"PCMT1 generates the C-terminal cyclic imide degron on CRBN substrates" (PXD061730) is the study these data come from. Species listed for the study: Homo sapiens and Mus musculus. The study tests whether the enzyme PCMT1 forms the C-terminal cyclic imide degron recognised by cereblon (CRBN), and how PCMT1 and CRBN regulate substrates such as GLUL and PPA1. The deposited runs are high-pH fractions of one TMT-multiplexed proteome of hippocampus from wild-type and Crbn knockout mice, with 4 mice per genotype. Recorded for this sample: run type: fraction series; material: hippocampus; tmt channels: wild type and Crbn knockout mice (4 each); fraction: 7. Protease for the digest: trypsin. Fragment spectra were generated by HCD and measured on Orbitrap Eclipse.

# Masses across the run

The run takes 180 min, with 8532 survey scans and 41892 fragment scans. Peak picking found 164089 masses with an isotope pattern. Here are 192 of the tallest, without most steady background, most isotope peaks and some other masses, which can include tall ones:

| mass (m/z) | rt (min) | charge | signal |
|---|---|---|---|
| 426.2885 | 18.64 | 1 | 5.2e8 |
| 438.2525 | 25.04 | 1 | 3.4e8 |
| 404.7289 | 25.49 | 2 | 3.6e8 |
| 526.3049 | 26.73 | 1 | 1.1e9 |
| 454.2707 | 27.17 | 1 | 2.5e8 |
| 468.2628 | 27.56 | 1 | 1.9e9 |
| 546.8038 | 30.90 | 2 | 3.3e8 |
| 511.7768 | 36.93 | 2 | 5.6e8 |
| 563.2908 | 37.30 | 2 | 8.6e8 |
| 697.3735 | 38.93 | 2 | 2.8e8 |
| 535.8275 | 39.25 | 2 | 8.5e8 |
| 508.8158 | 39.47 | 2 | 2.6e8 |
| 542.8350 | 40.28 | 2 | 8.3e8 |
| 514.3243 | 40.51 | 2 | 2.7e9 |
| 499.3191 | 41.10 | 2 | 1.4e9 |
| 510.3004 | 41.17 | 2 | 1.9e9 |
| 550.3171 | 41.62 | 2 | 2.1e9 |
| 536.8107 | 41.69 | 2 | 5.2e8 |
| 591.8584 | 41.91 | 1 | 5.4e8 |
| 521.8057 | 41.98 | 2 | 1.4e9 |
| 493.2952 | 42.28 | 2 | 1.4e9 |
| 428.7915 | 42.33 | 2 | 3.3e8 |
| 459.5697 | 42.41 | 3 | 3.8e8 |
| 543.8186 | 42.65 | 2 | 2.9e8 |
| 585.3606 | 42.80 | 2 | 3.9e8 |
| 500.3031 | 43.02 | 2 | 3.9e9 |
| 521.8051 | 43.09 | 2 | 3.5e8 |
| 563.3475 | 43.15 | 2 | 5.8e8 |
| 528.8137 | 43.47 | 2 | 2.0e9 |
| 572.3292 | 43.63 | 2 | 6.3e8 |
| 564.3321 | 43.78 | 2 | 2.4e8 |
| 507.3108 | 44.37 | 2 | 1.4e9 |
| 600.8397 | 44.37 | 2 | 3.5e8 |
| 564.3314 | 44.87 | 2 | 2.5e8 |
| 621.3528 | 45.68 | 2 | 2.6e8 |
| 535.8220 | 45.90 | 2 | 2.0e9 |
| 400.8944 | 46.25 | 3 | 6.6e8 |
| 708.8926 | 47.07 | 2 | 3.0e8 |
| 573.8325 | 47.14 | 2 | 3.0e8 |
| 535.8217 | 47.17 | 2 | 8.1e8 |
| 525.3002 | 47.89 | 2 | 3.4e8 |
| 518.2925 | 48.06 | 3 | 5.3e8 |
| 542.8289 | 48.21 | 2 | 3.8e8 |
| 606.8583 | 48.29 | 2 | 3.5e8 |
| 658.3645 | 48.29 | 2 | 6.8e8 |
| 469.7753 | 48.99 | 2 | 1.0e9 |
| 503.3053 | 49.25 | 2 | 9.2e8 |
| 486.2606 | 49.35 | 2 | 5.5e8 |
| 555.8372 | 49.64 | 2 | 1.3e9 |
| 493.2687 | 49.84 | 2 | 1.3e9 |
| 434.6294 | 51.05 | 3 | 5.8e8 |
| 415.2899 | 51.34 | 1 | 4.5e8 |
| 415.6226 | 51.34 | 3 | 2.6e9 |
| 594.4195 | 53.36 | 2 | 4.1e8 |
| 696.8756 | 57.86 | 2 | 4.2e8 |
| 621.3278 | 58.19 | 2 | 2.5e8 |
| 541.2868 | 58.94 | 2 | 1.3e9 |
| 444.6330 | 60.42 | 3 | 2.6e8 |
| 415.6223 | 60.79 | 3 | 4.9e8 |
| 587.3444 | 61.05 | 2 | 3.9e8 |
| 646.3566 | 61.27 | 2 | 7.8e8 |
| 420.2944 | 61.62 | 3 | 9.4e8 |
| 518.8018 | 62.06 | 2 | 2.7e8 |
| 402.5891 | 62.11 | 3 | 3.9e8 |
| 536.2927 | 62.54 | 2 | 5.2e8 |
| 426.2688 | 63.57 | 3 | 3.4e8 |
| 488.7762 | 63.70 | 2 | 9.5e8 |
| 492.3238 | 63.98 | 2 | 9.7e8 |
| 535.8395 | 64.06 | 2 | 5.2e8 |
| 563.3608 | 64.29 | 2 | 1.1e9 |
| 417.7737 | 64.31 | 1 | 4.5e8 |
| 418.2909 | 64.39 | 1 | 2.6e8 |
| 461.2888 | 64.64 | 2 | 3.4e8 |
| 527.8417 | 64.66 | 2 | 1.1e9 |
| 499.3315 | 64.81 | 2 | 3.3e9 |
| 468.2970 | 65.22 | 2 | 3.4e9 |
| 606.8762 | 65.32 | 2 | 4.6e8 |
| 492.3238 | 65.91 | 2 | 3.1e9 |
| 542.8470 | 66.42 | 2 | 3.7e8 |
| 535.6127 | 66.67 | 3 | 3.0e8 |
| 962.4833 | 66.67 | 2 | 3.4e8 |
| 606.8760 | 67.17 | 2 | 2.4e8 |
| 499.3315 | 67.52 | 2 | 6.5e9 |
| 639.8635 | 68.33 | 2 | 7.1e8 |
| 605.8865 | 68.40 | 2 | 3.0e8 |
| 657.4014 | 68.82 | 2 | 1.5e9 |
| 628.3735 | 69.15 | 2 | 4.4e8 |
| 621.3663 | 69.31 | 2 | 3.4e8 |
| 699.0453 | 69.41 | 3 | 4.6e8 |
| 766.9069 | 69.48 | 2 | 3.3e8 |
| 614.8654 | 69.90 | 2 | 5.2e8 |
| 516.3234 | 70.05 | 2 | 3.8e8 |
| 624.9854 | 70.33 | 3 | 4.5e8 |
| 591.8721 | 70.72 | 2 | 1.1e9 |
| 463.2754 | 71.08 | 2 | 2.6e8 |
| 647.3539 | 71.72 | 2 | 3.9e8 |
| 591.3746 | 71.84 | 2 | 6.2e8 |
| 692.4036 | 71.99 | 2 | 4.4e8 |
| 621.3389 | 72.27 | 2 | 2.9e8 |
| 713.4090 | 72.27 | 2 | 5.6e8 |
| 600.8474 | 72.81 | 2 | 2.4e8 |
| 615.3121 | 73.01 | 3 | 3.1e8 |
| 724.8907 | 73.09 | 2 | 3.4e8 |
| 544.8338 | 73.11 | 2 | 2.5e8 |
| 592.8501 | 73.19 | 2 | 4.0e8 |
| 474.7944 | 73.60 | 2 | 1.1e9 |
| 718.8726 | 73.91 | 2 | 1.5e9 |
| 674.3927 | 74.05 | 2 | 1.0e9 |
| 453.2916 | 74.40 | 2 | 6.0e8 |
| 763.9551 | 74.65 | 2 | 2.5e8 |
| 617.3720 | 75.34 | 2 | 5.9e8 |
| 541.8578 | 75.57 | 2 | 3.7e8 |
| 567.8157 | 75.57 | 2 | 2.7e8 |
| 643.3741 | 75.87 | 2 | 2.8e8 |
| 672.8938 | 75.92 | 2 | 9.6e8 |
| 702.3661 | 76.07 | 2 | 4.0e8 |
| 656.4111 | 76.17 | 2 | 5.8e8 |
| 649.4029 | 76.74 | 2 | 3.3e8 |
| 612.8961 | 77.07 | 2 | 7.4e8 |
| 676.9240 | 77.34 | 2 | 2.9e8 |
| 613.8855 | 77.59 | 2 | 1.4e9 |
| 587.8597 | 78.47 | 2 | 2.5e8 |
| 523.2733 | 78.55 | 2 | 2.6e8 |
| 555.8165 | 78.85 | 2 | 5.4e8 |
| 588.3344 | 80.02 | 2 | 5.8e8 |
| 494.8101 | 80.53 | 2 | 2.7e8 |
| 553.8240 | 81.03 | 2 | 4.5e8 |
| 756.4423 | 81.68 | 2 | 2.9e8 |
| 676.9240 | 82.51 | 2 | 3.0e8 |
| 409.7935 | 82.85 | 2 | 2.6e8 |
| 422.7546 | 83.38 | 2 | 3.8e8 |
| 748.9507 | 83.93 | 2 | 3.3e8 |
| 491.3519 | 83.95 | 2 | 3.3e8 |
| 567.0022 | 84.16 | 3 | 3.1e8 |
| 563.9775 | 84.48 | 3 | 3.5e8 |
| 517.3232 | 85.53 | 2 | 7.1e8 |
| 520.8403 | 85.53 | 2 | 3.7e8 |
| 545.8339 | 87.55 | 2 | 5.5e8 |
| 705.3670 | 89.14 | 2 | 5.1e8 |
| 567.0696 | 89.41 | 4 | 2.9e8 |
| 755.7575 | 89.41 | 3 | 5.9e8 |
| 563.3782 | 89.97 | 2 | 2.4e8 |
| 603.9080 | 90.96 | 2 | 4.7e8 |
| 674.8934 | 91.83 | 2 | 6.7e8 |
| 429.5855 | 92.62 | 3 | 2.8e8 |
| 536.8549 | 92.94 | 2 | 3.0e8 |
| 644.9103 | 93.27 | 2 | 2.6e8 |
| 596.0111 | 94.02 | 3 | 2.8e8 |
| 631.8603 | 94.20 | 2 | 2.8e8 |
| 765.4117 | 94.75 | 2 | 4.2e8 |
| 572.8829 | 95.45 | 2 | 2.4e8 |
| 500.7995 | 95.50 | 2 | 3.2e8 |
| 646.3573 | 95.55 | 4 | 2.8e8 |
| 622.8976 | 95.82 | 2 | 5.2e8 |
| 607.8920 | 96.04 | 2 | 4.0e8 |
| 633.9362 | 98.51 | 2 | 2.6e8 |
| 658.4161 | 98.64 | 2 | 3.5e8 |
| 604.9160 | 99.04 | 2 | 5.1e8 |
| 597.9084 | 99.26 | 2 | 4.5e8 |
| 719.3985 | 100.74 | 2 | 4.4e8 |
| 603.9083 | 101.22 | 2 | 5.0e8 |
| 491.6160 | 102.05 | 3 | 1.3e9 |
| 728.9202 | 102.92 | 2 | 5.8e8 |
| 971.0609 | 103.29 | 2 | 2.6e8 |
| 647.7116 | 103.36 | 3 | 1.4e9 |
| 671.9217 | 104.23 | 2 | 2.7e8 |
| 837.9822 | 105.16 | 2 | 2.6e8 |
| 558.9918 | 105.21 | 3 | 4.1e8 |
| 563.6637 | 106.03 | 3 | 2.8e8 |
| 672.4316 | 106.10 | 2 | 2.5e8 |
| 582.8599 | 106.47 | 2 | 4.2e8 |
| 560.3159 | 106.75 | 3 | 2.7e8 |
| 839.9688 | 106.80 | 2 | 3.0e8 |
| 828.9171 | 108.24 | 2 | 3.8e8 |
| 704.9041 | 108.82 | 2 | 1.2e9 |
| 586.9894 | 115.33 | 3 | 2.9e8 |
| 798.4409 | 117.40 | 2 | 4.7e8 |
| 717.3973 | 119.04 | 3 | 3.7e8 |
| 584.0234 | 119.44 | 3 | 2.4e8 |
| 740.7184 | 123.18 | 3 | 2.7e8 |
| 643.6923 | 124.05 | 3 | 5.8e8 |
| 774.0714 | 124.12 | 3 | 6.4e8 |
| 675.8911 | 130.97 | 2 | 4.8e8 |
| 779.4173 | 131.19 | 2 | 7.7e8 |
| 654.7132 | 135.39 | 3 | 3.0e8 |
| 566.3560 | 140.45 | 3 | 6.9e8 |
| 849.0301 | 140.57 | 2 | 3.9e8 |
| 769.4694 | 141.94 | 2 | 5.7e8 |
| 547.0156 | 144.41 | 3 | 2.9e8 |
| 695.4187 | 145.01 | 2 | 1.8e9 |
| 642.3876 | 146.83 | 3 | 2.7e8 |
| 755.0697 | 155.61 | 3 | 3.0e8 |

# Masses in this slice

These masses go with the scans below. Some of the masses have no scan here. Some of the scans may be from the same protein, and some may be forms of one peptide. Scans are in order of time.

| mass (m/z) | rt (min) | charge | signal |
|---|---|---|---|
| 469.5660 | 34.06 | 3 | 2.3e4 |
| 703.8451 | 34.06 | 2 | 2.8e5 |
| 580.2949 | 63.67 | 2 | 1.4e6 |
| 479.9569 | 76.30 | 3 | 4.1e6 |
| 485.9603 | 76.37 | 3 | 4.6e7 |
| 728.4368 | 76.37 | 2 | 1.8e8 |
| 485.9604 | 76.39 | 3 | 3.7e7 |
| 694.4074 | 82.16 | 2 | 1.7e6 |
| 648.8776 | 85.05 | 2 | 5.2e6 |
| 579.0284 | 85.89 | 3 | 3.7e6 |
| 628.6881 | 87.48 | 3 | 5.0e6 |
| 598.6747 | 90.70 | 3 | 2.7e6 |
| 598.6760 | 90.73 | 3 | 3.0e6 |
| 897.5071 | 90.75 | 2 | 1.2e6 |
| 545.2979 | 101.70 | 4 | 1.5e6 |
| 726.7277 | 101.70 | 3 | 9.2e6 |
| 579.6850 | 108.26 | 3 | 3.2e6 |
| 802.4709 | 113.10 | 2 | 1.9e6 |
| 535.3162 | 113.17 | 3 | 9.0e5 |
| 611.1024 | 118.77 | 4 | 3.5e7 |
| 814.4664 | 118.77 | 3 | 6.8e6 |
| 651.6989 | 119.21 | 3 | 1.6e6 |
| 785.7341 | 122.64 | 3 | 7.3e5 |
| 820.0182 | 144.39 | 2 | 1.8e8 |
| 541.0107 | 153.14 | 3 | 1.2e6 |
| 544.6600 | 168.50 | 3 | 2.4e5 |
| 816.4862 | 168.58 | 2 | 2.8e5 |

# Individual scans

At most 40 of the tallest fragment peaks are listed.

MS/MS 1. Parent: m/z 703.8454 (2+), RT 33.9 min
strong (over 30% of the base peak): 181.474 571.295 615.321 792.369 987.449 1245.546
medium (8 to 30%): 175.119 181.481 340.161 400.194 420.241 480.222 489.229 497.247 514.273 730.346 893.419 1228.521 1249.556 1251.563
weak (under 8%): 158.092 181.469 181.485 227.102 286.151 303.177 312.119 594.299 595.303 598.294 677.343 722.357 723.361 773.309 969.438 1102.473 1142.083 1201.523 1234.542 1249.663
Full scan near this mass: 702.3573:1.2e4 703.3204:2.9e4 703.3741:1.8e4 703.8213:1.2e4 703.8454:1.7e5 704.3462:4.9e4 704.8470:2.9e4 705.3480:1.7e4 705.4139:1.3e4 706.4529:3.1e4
Possible identities:
* (tmtpro)-DQEDTPNQR 99%
What each peak is: y5 (615.321); b4 (792.369); y8 (987.449); y4 (514.273); y1 (175.119); b1 (420.241); y4-NH3 (497.247); y3-NH3 (400.194); PNQ internal (340.161); b5 (893.419); y6 (730.346); y2-NH3 (286.151); y2 (303.177); y1-NH3 (158.092); b3 (677.343); y8-H2O (969.438); y5-NH3 (598.294)

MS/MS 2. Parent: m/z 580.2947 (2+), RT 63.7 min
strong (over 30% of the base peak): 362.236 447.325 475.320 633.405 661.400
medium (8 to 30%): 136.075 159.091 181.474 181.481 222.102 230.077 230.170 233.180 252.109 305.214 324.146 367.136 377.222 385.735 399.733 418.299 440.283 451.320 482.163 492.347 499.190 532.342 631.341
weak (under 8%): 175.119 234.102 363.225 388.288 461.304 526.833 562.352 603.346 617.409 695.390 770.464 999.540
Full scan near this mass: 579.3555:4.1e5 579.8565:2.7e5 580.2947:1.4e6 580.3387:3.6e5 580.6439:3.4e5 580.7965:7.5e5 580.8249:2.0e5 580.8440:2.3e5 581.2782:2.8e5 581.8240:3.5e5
Possible identities:
* (tmtpro)-GIWHNDN 85%
What each peak is: b2 (475.320); b3 (661.400); b1 (362.236); a2 (447.325); a3 (633.405); imm W (159.091); intact tag (305.214); HN internal (252.109); y4-NH3 (482.163); WH internal (324.146); y4 (499.190); y2-H2O (230.077); b4²⁺ (399.733); HND internal (367.136)

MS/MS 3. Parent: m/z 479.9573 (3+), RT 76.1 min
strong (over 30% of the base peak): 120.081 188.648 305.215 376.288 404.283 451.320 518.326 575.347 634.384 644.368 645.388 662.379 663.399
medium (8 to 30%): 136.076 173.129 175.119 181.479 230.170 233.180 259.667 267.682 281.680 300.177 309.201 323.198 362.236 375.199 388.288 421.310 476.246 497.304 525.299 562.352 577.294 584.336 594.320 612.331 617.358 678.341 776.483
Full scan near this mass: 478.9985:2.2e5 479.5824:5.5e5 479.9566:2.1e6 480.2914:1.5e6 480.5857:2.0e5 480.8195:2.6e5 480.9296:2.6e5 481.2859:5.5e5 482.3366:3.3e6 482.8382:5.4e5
Possible identities:
* (tmtpro)-VNGSLET(-h2o)K(tmtpro) 85%
* (tmtpro)-VNGSLE(-h2o)TK(tmtpro) 5%
Too few site-determining ions to place the modification firmly.
What each peak is for the first candidate: b1 (404.283); b3 (575.347); intact tag (305.215); b4 (662.379); y3 (663.399); b2 (518.326); b4-H2O (644.368); a4 (634.384); y3-H2O (645.388); y1 (451.320); a1 (376.288); y3-H2O²⁺ (323.198); y2²⁺ (267.682); y4 (776.483)

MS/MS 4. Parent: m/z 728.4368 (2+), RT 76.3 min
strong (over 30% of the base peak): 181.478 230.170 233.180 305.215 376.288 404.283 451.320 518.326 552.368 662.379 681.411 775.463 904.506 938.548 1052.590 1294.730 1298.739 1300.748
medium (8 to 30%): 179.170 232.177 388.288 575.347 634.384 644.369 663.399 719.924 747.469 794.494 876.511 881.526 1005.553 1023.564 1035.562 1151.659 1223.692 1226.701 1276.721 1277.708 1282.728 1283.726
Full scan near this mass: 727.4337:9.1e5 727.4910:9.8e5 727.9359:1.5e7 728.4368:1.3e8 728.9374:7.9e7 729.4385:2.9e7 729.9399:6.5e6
Compared with scan 3, this peptide measures about 18.01 Da heavier. Recurring here: that scan's b1, b2, b3, b4 and y1. Moved by the same mass: that scan's y3 to 681.411, y4 to 794.494.
Possible identities:
* (tmtpro)-VNGSLETK(tmtpro) 99%
What each peak is: b1 (404.283); a1 (376.288); intact tag (305.215); y2 (552.368); b6 (904.506); b4 (662.379); y1 (451.320); y7 (1052.590); y3 (681.411); b2 (518.326); b5 (775.463); y6 (938.548); y4 (794.494); b7 (1005.553); b3 (575.347); a4 (634.384); a5 (747.469); b4-H2O (644.369); y5 (881.526); a6 (876.511); y3-H2O (663.399); y7-NH3 (1035.562); p-NH3²⁺ (719.924)

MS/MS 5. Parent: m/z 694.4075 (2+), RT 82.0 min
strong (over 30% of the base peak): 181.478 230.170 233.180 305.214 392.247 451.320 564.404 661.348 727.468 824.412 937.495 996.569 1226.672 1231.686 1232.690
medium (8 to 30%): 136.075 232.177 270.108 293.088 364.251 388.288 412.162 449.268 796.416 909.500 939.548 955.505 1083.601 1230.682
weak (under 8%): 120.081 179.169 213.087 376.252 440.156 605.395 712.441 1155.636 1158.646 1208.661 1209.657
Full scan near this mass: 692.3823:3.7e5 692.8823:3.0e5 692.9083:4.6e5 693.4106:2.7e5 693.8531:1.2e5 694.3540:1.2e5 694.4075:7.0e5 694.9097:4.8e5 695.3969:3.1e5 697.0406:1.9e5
Possible identities:
* (tmtpro)-SGPDYLK(tmtpro) 99%
What each peak is: b4 (661.348); y1 (451.320); y3 (727.468); b5 (824.412); b1 (392.247); intact tag (305.214); b6 (937.495); y6 (996.569); y2 (564.404); y5 (939.548); a5 (796.416); b2 (449.268); a1 (364.251); a6 (909.500); GPD internal (270.108); imm Y (136.075); PD internal (213.087)

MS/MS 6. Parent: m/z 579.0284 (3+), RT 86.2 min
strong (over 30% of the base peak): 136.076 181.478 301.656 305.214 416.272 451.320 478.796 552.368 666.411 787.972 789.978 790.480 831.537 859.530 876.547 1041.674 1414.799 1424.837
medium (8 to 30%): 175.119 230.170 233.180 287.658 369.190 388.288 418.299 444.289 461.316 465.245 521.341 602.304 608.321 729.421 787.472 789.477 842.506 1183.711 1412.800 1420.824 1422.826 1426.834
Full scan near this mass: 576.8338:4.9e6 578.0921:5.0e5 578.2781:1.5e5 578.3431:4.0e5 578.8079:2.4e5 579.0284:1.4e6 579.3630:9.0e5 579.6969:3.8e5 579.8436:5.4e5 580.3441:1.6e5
Possible identities:
* (tmtpro)-RPTSLPLNTK(tmtpro) 99%
What each peak is: y1 (451.320); y3 (666.411); a5 (831.537); intact tag (305.214); b6²⁺ (478.796); b5 (859.530); y2 (552.368); y5 (876.547); b8 (1183.711); b5-NH3 (842.506); b4-NH3 (729.421); b1 (461.316)

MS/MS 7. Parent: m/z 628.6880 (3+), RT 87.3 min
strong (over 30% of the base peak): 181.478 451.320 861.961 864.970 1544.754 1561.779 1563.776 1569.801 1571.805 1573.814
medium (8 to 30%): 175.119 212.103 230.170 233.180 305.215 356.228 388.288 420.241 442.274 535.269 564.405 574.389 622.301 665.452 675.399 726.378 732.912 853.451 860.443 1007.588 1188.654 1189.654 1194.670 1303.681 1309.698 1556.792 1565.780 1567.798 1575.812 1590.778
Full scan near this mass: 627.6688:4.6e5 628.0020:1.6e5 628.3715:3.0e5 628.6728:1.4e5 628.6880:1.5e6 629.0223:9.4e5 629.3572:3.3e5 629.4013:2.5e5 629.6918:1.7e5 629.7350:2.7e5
Possible identities:
* (tmtpro)-DDSVRPNMTLK(tmtpro) 99%
What each peak is: y1 (451.320); intact tag (305.215); b2 (535.269); b3 (622.301); y9²⁺ (675.399); b5-NH3 (860.443); y10²⁺ (732.912); y6 (1007.588); y2 (564.405); b1 (420.241); y3 (665.452)

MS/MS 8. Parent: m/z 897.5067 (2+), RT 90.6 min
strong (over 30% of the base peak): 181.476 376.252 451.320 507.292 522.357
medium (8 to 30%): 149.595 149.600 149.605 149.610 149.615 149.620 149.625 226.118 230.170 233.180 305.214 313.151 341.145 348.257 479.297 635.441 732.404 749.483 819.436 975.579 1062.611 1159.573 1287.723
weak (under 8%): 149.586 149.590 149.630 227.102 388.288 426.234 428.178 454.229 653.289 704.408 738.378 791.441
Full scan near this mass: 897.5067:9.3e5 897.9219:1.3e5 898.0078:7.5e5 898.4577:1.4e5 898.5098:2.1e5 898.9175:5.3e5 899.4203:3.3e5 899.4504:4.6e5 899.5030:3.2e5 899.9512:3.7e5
Possible identities:
* (tmtpro)-AMPQSPENIAK(tmtpro) 99%
What each peak is: b1 (376.252); b2 (507.292); y2 (522.357); y1 (451.320); a1 (348.257); y6 (975.579); intact tag (305.214); PQS internal (313.151); a2 (479.297); b4 (732.404); b5 (819.436); PEN internal (341.145); y9 (1287.723); y4 (749.483); PQ internal (226.118); y3 (635.441); b8 (1159.573); y7 (1062.611); SPEN internal (428.178); PENI internal (454.229); PE internal (227.102); a5 (791.441); PQSPEN internal (653.289); a4 (704.408)

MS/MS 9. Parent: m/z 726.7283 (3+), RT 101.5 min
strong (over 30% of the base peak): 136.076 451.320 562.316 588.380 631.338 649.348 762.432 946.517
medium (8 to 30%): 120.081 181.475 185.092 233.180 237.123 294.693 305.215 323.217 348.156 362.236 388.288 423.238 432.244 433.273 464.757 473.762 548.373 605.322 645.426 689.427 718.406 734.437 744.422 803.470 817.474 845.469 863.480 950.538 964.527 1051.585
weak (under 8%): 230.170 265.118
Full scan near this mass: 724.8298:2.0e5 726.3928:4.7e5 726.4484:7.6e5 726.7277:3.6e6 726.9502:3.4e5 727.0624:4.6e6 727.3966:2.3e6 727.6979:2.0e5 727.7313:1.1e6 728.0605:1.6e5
Possible identities:
* (tmtpro)-GAESITTYTFNTHK(tmtpro) 99%
What each peak is: b4 (649.348); y1 (451.320); b5 (762.432); y2 (588.380); b3 (562.316); imm Y (136.076); b4-H2O (631.338); b7-H2O (946.517); b6 (863.480); y2²⁺ (294.693); intact tag (305.215); b6-H2O (845.469); y3 (689.427); b7 (964.527); b2 (433.273); a5 (734.437); y4 (803.470); imm F (120.081); b5-H2O (744.422); y5 (950.538); TY-CO internal (237.123); y6 (1051.585); b1 (362.236); TY internal (265.118)

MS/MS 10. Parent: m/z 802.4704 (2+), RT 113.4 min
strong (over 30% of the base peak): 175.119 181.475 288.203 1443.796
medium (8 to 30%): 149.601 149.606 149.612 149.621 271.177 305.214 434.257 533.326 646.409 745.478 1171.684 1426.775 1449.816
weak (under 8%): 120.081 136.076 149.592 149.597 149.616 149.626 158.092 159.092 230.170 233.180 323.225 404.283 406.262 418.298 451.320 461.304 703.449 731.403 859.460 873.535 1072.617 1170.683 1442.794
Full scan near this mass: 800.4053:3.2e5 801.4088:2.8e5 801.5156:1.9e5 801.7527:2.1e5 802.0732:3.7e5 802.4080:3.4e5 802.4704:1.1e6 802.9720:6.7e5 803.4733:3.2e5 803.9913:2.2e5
Possible identities:
* (tmtpro)-EVLVQGTIGDLR 99%
What each peak is: y2 (288.203); y1 (175.119); b1 (434.257); b3 (646.409); b2 (533.326); b4 (745.478); intact tag (305.214); y2-NH3 (271.177); y1-NH3 (158.092); y8 (859.460); y11 (1170.683); b5 (873.535); a1 (406.262); y7 (731.403)

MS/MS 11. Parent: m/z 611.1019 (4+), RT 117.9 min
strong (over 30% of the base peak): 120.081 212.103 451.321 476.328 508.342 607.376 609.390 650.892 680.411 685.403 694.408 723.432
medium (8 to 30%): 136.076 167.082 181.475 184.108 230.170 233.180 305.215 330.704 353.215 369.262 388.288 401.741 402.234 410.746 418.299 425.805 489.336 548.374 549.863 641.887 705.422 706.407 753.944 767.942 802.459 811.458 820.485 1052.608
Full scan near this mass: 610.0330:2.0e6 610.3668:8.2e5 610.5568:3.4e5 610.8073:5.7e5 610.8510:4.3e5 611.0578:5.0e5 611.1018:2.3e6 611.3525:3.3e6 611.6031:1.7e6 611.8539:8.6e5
Possible identities:
* (tmtpro)-K(tmtpro)LTFDSSFSPNTGK(tmtpro) 99%
What each peak is: y2 (508.342); b5²⁺ (607.376); b7²⁺ (694.408); b7-H2O²⁺ (685.403); imm F (120.081); y3 (609.390); y1 (451.321); b6²⁺ (650.892); b3²⁺ (476.328); PN internal (212.103); y4 (723.432); intact tag (305.215); b6-H2O²⁺ (641.887); y4-NH3 (706.407); y4-H2O²⁺ (353.215); b2²⁺ (425.805); b1²⁺ (369.262); y5 (820.485); y4-H2O (705.422); y5-H2O²⁺ (401.741); b4²⁺ (549.863); y5-NH3²⁺ (402.234); PN-CO internal (184.108); y5²⁺ (410.746); b8²⁺ (767.942); b9²⁺ (811.458)

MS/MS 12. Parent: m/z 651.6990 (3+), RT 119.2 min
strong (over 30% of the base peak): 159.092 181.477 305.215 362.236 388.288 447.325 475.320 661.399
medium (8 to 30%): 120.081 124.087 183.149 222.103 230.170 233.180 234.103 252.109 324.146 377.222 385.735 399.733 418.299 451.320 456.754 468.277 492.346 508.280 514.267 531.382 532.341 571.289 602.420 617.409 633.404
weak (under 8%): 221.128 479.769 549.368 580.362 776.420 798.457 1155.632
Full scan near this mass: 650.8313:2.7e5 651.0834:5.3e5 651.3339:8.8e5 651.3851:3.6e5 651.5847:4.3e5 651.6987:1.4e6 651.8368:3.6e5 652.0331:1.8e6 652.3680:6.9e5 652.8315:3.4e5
Relative to scan 2, the neutral mass is about 793.50 Da heavier. Recurring here: scan 2's b1, b2, b3 and b4²⁺.
Possible identities:
* (tmtpro)-GIWHNDNK(tmtpro)TFL 99%
What each peak is: b2 (475.320); b3 (661.399); b1 (362.236); intact tag (305.215); a2 (447.325); imm W (159.092); a3 (633.404); b6²⁺ (514.267); b5²⁺ (456.754); b4²⁺ (399.733); b7²⁺ (571.289); imm F (120.081); HN internal (252.109); WH internal (324.146); b4 (798.457); y7 (1155.632); NDNK(tmtpro) internal (776.420)

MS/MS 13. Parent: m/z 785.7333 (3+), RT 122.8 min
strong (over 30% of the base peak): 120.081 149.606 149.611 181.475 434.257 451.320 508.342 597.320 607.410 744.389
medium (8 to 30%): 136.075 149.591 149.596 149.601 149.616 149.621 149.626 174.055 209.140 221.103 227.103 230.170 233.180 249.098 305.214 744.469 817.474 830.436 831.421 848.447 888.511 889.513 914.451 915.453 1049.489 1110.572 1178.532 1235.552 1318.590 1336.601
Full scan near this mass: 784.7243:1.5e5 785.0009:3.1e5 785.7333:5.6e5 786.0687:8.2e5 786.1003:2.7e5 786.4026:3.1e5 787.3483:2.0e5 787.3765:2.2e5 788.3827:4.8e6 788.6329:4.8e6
Possible identities:
* (tmtpro)-EYFSW(diox)EGTFQHVGK(tmtpro) 90%
What each peak is: y2 (508.342); y3 (607.410); imm F (120.081); b1 (434.257); b3 (744.389); b2 (597.320); y1 (451.320); y4 (744.469); intact tag (305.214); b4 (831.421); b5 (1049.489); b6 (1178.532); b8-H2O (1318.590); b8 (1336.601); b7 (1235.552); imm Y (136.075)

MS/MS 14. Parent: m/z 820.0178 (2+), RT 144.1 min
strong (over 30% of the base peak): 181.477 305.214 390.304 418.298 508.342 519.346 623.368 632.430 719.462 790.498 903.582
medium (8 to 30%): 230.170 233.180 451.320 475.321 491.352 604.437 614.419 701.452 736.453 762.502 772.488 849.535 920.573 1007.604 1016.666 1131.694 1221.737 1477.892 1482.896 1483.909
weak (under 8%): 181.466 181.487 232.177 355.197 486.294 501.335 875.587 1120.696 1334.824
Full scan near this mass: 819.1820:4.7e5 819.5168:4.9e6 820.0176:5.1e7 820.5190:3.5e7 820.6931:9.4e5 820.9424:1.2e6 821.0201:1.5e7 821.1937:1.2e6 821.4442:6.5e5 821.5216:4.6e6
Possible identities:
* (tmtpro)-LTLSALLDGK(tmtpro) 50%
* (tmtpro)-LTLSALIDGK(tmtpro) 50%
Leucine and isoleucine cannot be told apart here.
What each peak is for the first candidate: y2 (508.342); b1 (418.298); b2 (519.346); b5 (790.498); b6 (903.582); b4 (719.462); a1 (390.304); y3 (623.368); intact tag (305.214); b3 (632.430); b5-H2O (772.488); b8 (1131.694); y4 (736.453); y7 (1007.604); y5 (849.535); b7 (1016.666); y6 (920.573); b4-H2O (701.452); b3-H2O (614.419); y9 (1221.737); a2 (491.352); y1 (451.320); a3 (604.437); a5 (762.502); a6 (875.587); b2-H2O (501.335); y8 (1120.696)

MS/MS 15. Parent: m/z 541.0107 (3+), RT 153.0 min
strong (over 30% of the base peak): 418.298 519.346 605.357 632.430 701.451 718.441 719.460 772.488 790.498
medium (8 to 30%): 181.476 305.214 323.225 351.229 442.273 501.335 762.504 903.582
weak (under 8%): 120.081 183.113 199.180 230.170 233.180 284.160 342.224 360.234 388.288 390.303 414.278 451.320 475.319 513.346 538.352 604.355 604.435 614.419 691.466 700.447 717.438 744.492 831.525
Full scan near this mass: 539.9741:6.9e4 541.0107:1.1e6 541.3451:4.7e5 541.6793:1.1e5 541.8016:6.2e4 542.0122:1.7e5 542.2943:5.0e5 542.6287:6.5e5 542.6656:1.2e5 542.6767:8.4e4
Possible identities:
* (tmtpro)-LTLSALLD(-h2o)GK(tmtpro) 45%
* (tmtpro)-LTLSALID(-h2o)GK(tmtpro) 45%
Leucine and isoleucine cannot be told apart here.
What each peak is for the first candidate: y3 (605.357); b4-H2O (701.451); y4 (718.441); b5 (790.498); b2 (519.346); b4 (719.460); b1 (418.298); b3 (632.430); b5-H2O (772.488); intact tag (305.214); b2-H2O (501.335); b6 (903.582); a5 (762.504); a1 (390.303); b3-H2O (614.419); y5 (831.525); a4 (691.466); a3 (604.435); y1 (451.320)

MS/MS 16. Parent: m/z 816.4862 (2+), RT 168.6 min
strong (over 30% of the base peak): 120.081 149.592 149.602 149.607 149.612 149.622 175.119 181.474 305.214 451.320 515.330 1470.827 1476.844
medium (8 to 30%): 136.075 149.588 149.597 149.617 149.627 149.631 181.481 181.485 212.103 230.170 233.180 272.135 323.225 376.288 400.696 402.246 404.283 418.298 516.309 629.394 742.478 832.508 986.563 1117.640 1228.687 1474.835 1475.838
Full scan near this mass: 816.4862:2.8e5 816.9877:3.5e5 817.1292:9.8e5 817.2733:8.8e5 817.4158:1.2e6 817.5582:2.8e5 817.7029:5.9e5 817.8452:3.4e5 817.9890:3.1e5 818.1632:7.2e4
Possible identities:
* (tmtpro)-VLESVVADLLNR 99%
What each peak is: y4 (515.330); intact tag (305.214); y1 (175.119); b1 (404.283); y11 (1228.687); a1 (376.288); y9 (986.563); b5 (832.508); y2-NH3 (272.135); y3 (402.246); b8 (1117.640)

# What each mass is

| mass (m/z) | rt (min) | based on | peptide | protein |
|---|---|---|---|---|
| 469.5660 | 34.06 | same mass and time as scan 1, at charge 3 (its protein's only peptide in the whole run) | (tmtpro)-DQEDTPNQR | Tut7 (rests on one peptide) |
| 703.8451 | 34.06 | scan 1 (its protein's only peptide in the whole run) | (tmtpro)-DQEDTPNQR | Tut7 (rests on one peptide) |
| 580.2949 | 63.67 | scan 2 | (tmtpro)-GIWHNDN | Ckb (or a close relative) |
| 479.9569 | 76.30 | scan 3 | (tmtpro)-VNGSLET(-h2o)K(tmtpro) (site uncertain) | Vdac1 |
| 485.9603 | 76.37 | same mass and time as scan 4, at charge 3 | (tmtpro)-VNGSLETK(tmtpro) | Vdac1 |
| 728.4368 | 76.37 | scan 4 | (tmtpro)-VNGSLETK(tmtpro) | Vdac1 |
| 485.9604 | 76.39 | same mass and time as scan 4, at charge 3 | (tmtpro)-VNGSLETK(tmtpro) | Vdac1 |
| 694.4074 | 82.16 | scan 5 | (tmtpro)-SGPDYLK(tmtpro) | Vps13c |
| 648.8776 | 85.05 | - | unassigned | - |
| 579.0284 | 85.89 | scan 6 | (tmtpro)-RPTSLPLNTK(tmtpro) | Bmpr2 |
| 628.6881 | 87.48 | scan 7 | (tmtpro)-DDSVRPNMTLK(tmtpro) | Vps13c |
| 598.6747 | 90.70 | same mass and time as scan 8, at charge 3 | (tmtpro)-AMPQSPENIAK(tmtpro) | Vps13c |
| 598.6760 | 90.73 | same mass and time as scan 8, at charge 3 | (tmtpro)-AMPQSPENIAK(tmtpro) | Vps13c |
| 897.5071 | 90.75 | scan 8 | (tmtpro)-AMPQSPENIAK(tmtpro) | Vps13c |
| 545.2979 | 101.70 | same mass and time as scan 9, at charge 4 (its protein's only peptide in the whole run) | (tmtpro)-GAESITTYTFNTHK(tmtpro) | Cenpv (rests on one peptide) |
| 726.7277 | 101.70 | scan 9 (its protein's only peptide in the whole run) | (tmtpro)-GAESITTYTFNTHK(tmtpro) | Cenpv (rests on one peptide) |
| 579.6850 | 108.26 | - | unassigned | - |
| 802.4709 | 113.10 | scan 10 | (tmtpro)-EVLVQGTIGDLR | Dhdh |
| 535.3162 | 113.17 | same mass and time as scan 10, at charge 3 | (tmtpro)-EVLVQGTIGDLR | Dhdh |
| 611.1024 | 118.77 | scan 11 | (tmtpro)-K(tmtpro)LTFDSSFSPNTGK(tmtpro) | Vdac1 |
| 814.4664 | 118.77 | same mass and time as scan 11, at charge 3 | (tmtpro)-K(tmtpro)LTFDSSFSPNTGK(tmtpro) | Vdac1 |
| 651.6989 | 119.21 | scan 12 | (tmtpro)-GIWHNDNK(tmtpro)TFL | Ckb |
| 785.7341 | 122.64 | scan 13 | (tmtpro)-EYFSW(diox)EGTFQHVGK(tmtpro) | Eef1g |
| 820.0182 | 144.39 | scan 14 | (tmtpro)-LTLSALLDGK(tmtpro) (I or L uncertain) | Vdac1 (or a close relative) |
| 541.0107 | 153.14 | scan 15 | (tmtpro)-LTLSALLD(-h2o)GK(tmtpro) (I or L uncertain) | Vdac1 (or a close relative) |
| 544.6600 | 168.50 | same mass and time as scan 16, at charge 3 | (tmtpro)-VLESVVADLLNR | Vps13c |
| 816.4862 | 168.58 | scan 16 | (tmtpro)-VLESVVADLLNR | Vps13c |

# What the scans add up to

- Scans 2 and 12: 2 peptides of Creatine kinase B-type (Ckb, Q04447). These scans cover residues 216-226 of its 381 residues. 1 of the peptides could also come from a close relative.
- Scans 3, 4, 11, 14 and 15: 3 peptides of Non-selective voltage-gated ion channel VDAC1 (Vdac1, Q60932). These scans cover residues 67-74, 109-122 and 270-279 of its 296 residues. 1 of the peptides could also come from a close relative.
- Scans 5, 7, 8 and 16: 4 peptides of Intermembrane lipid transfer protein VPS13C (Vps13c, Q8BX70). These scans cover residues 2-13, 1908-1914, 2062-2072 and 2091-2101 of its 3748 residues.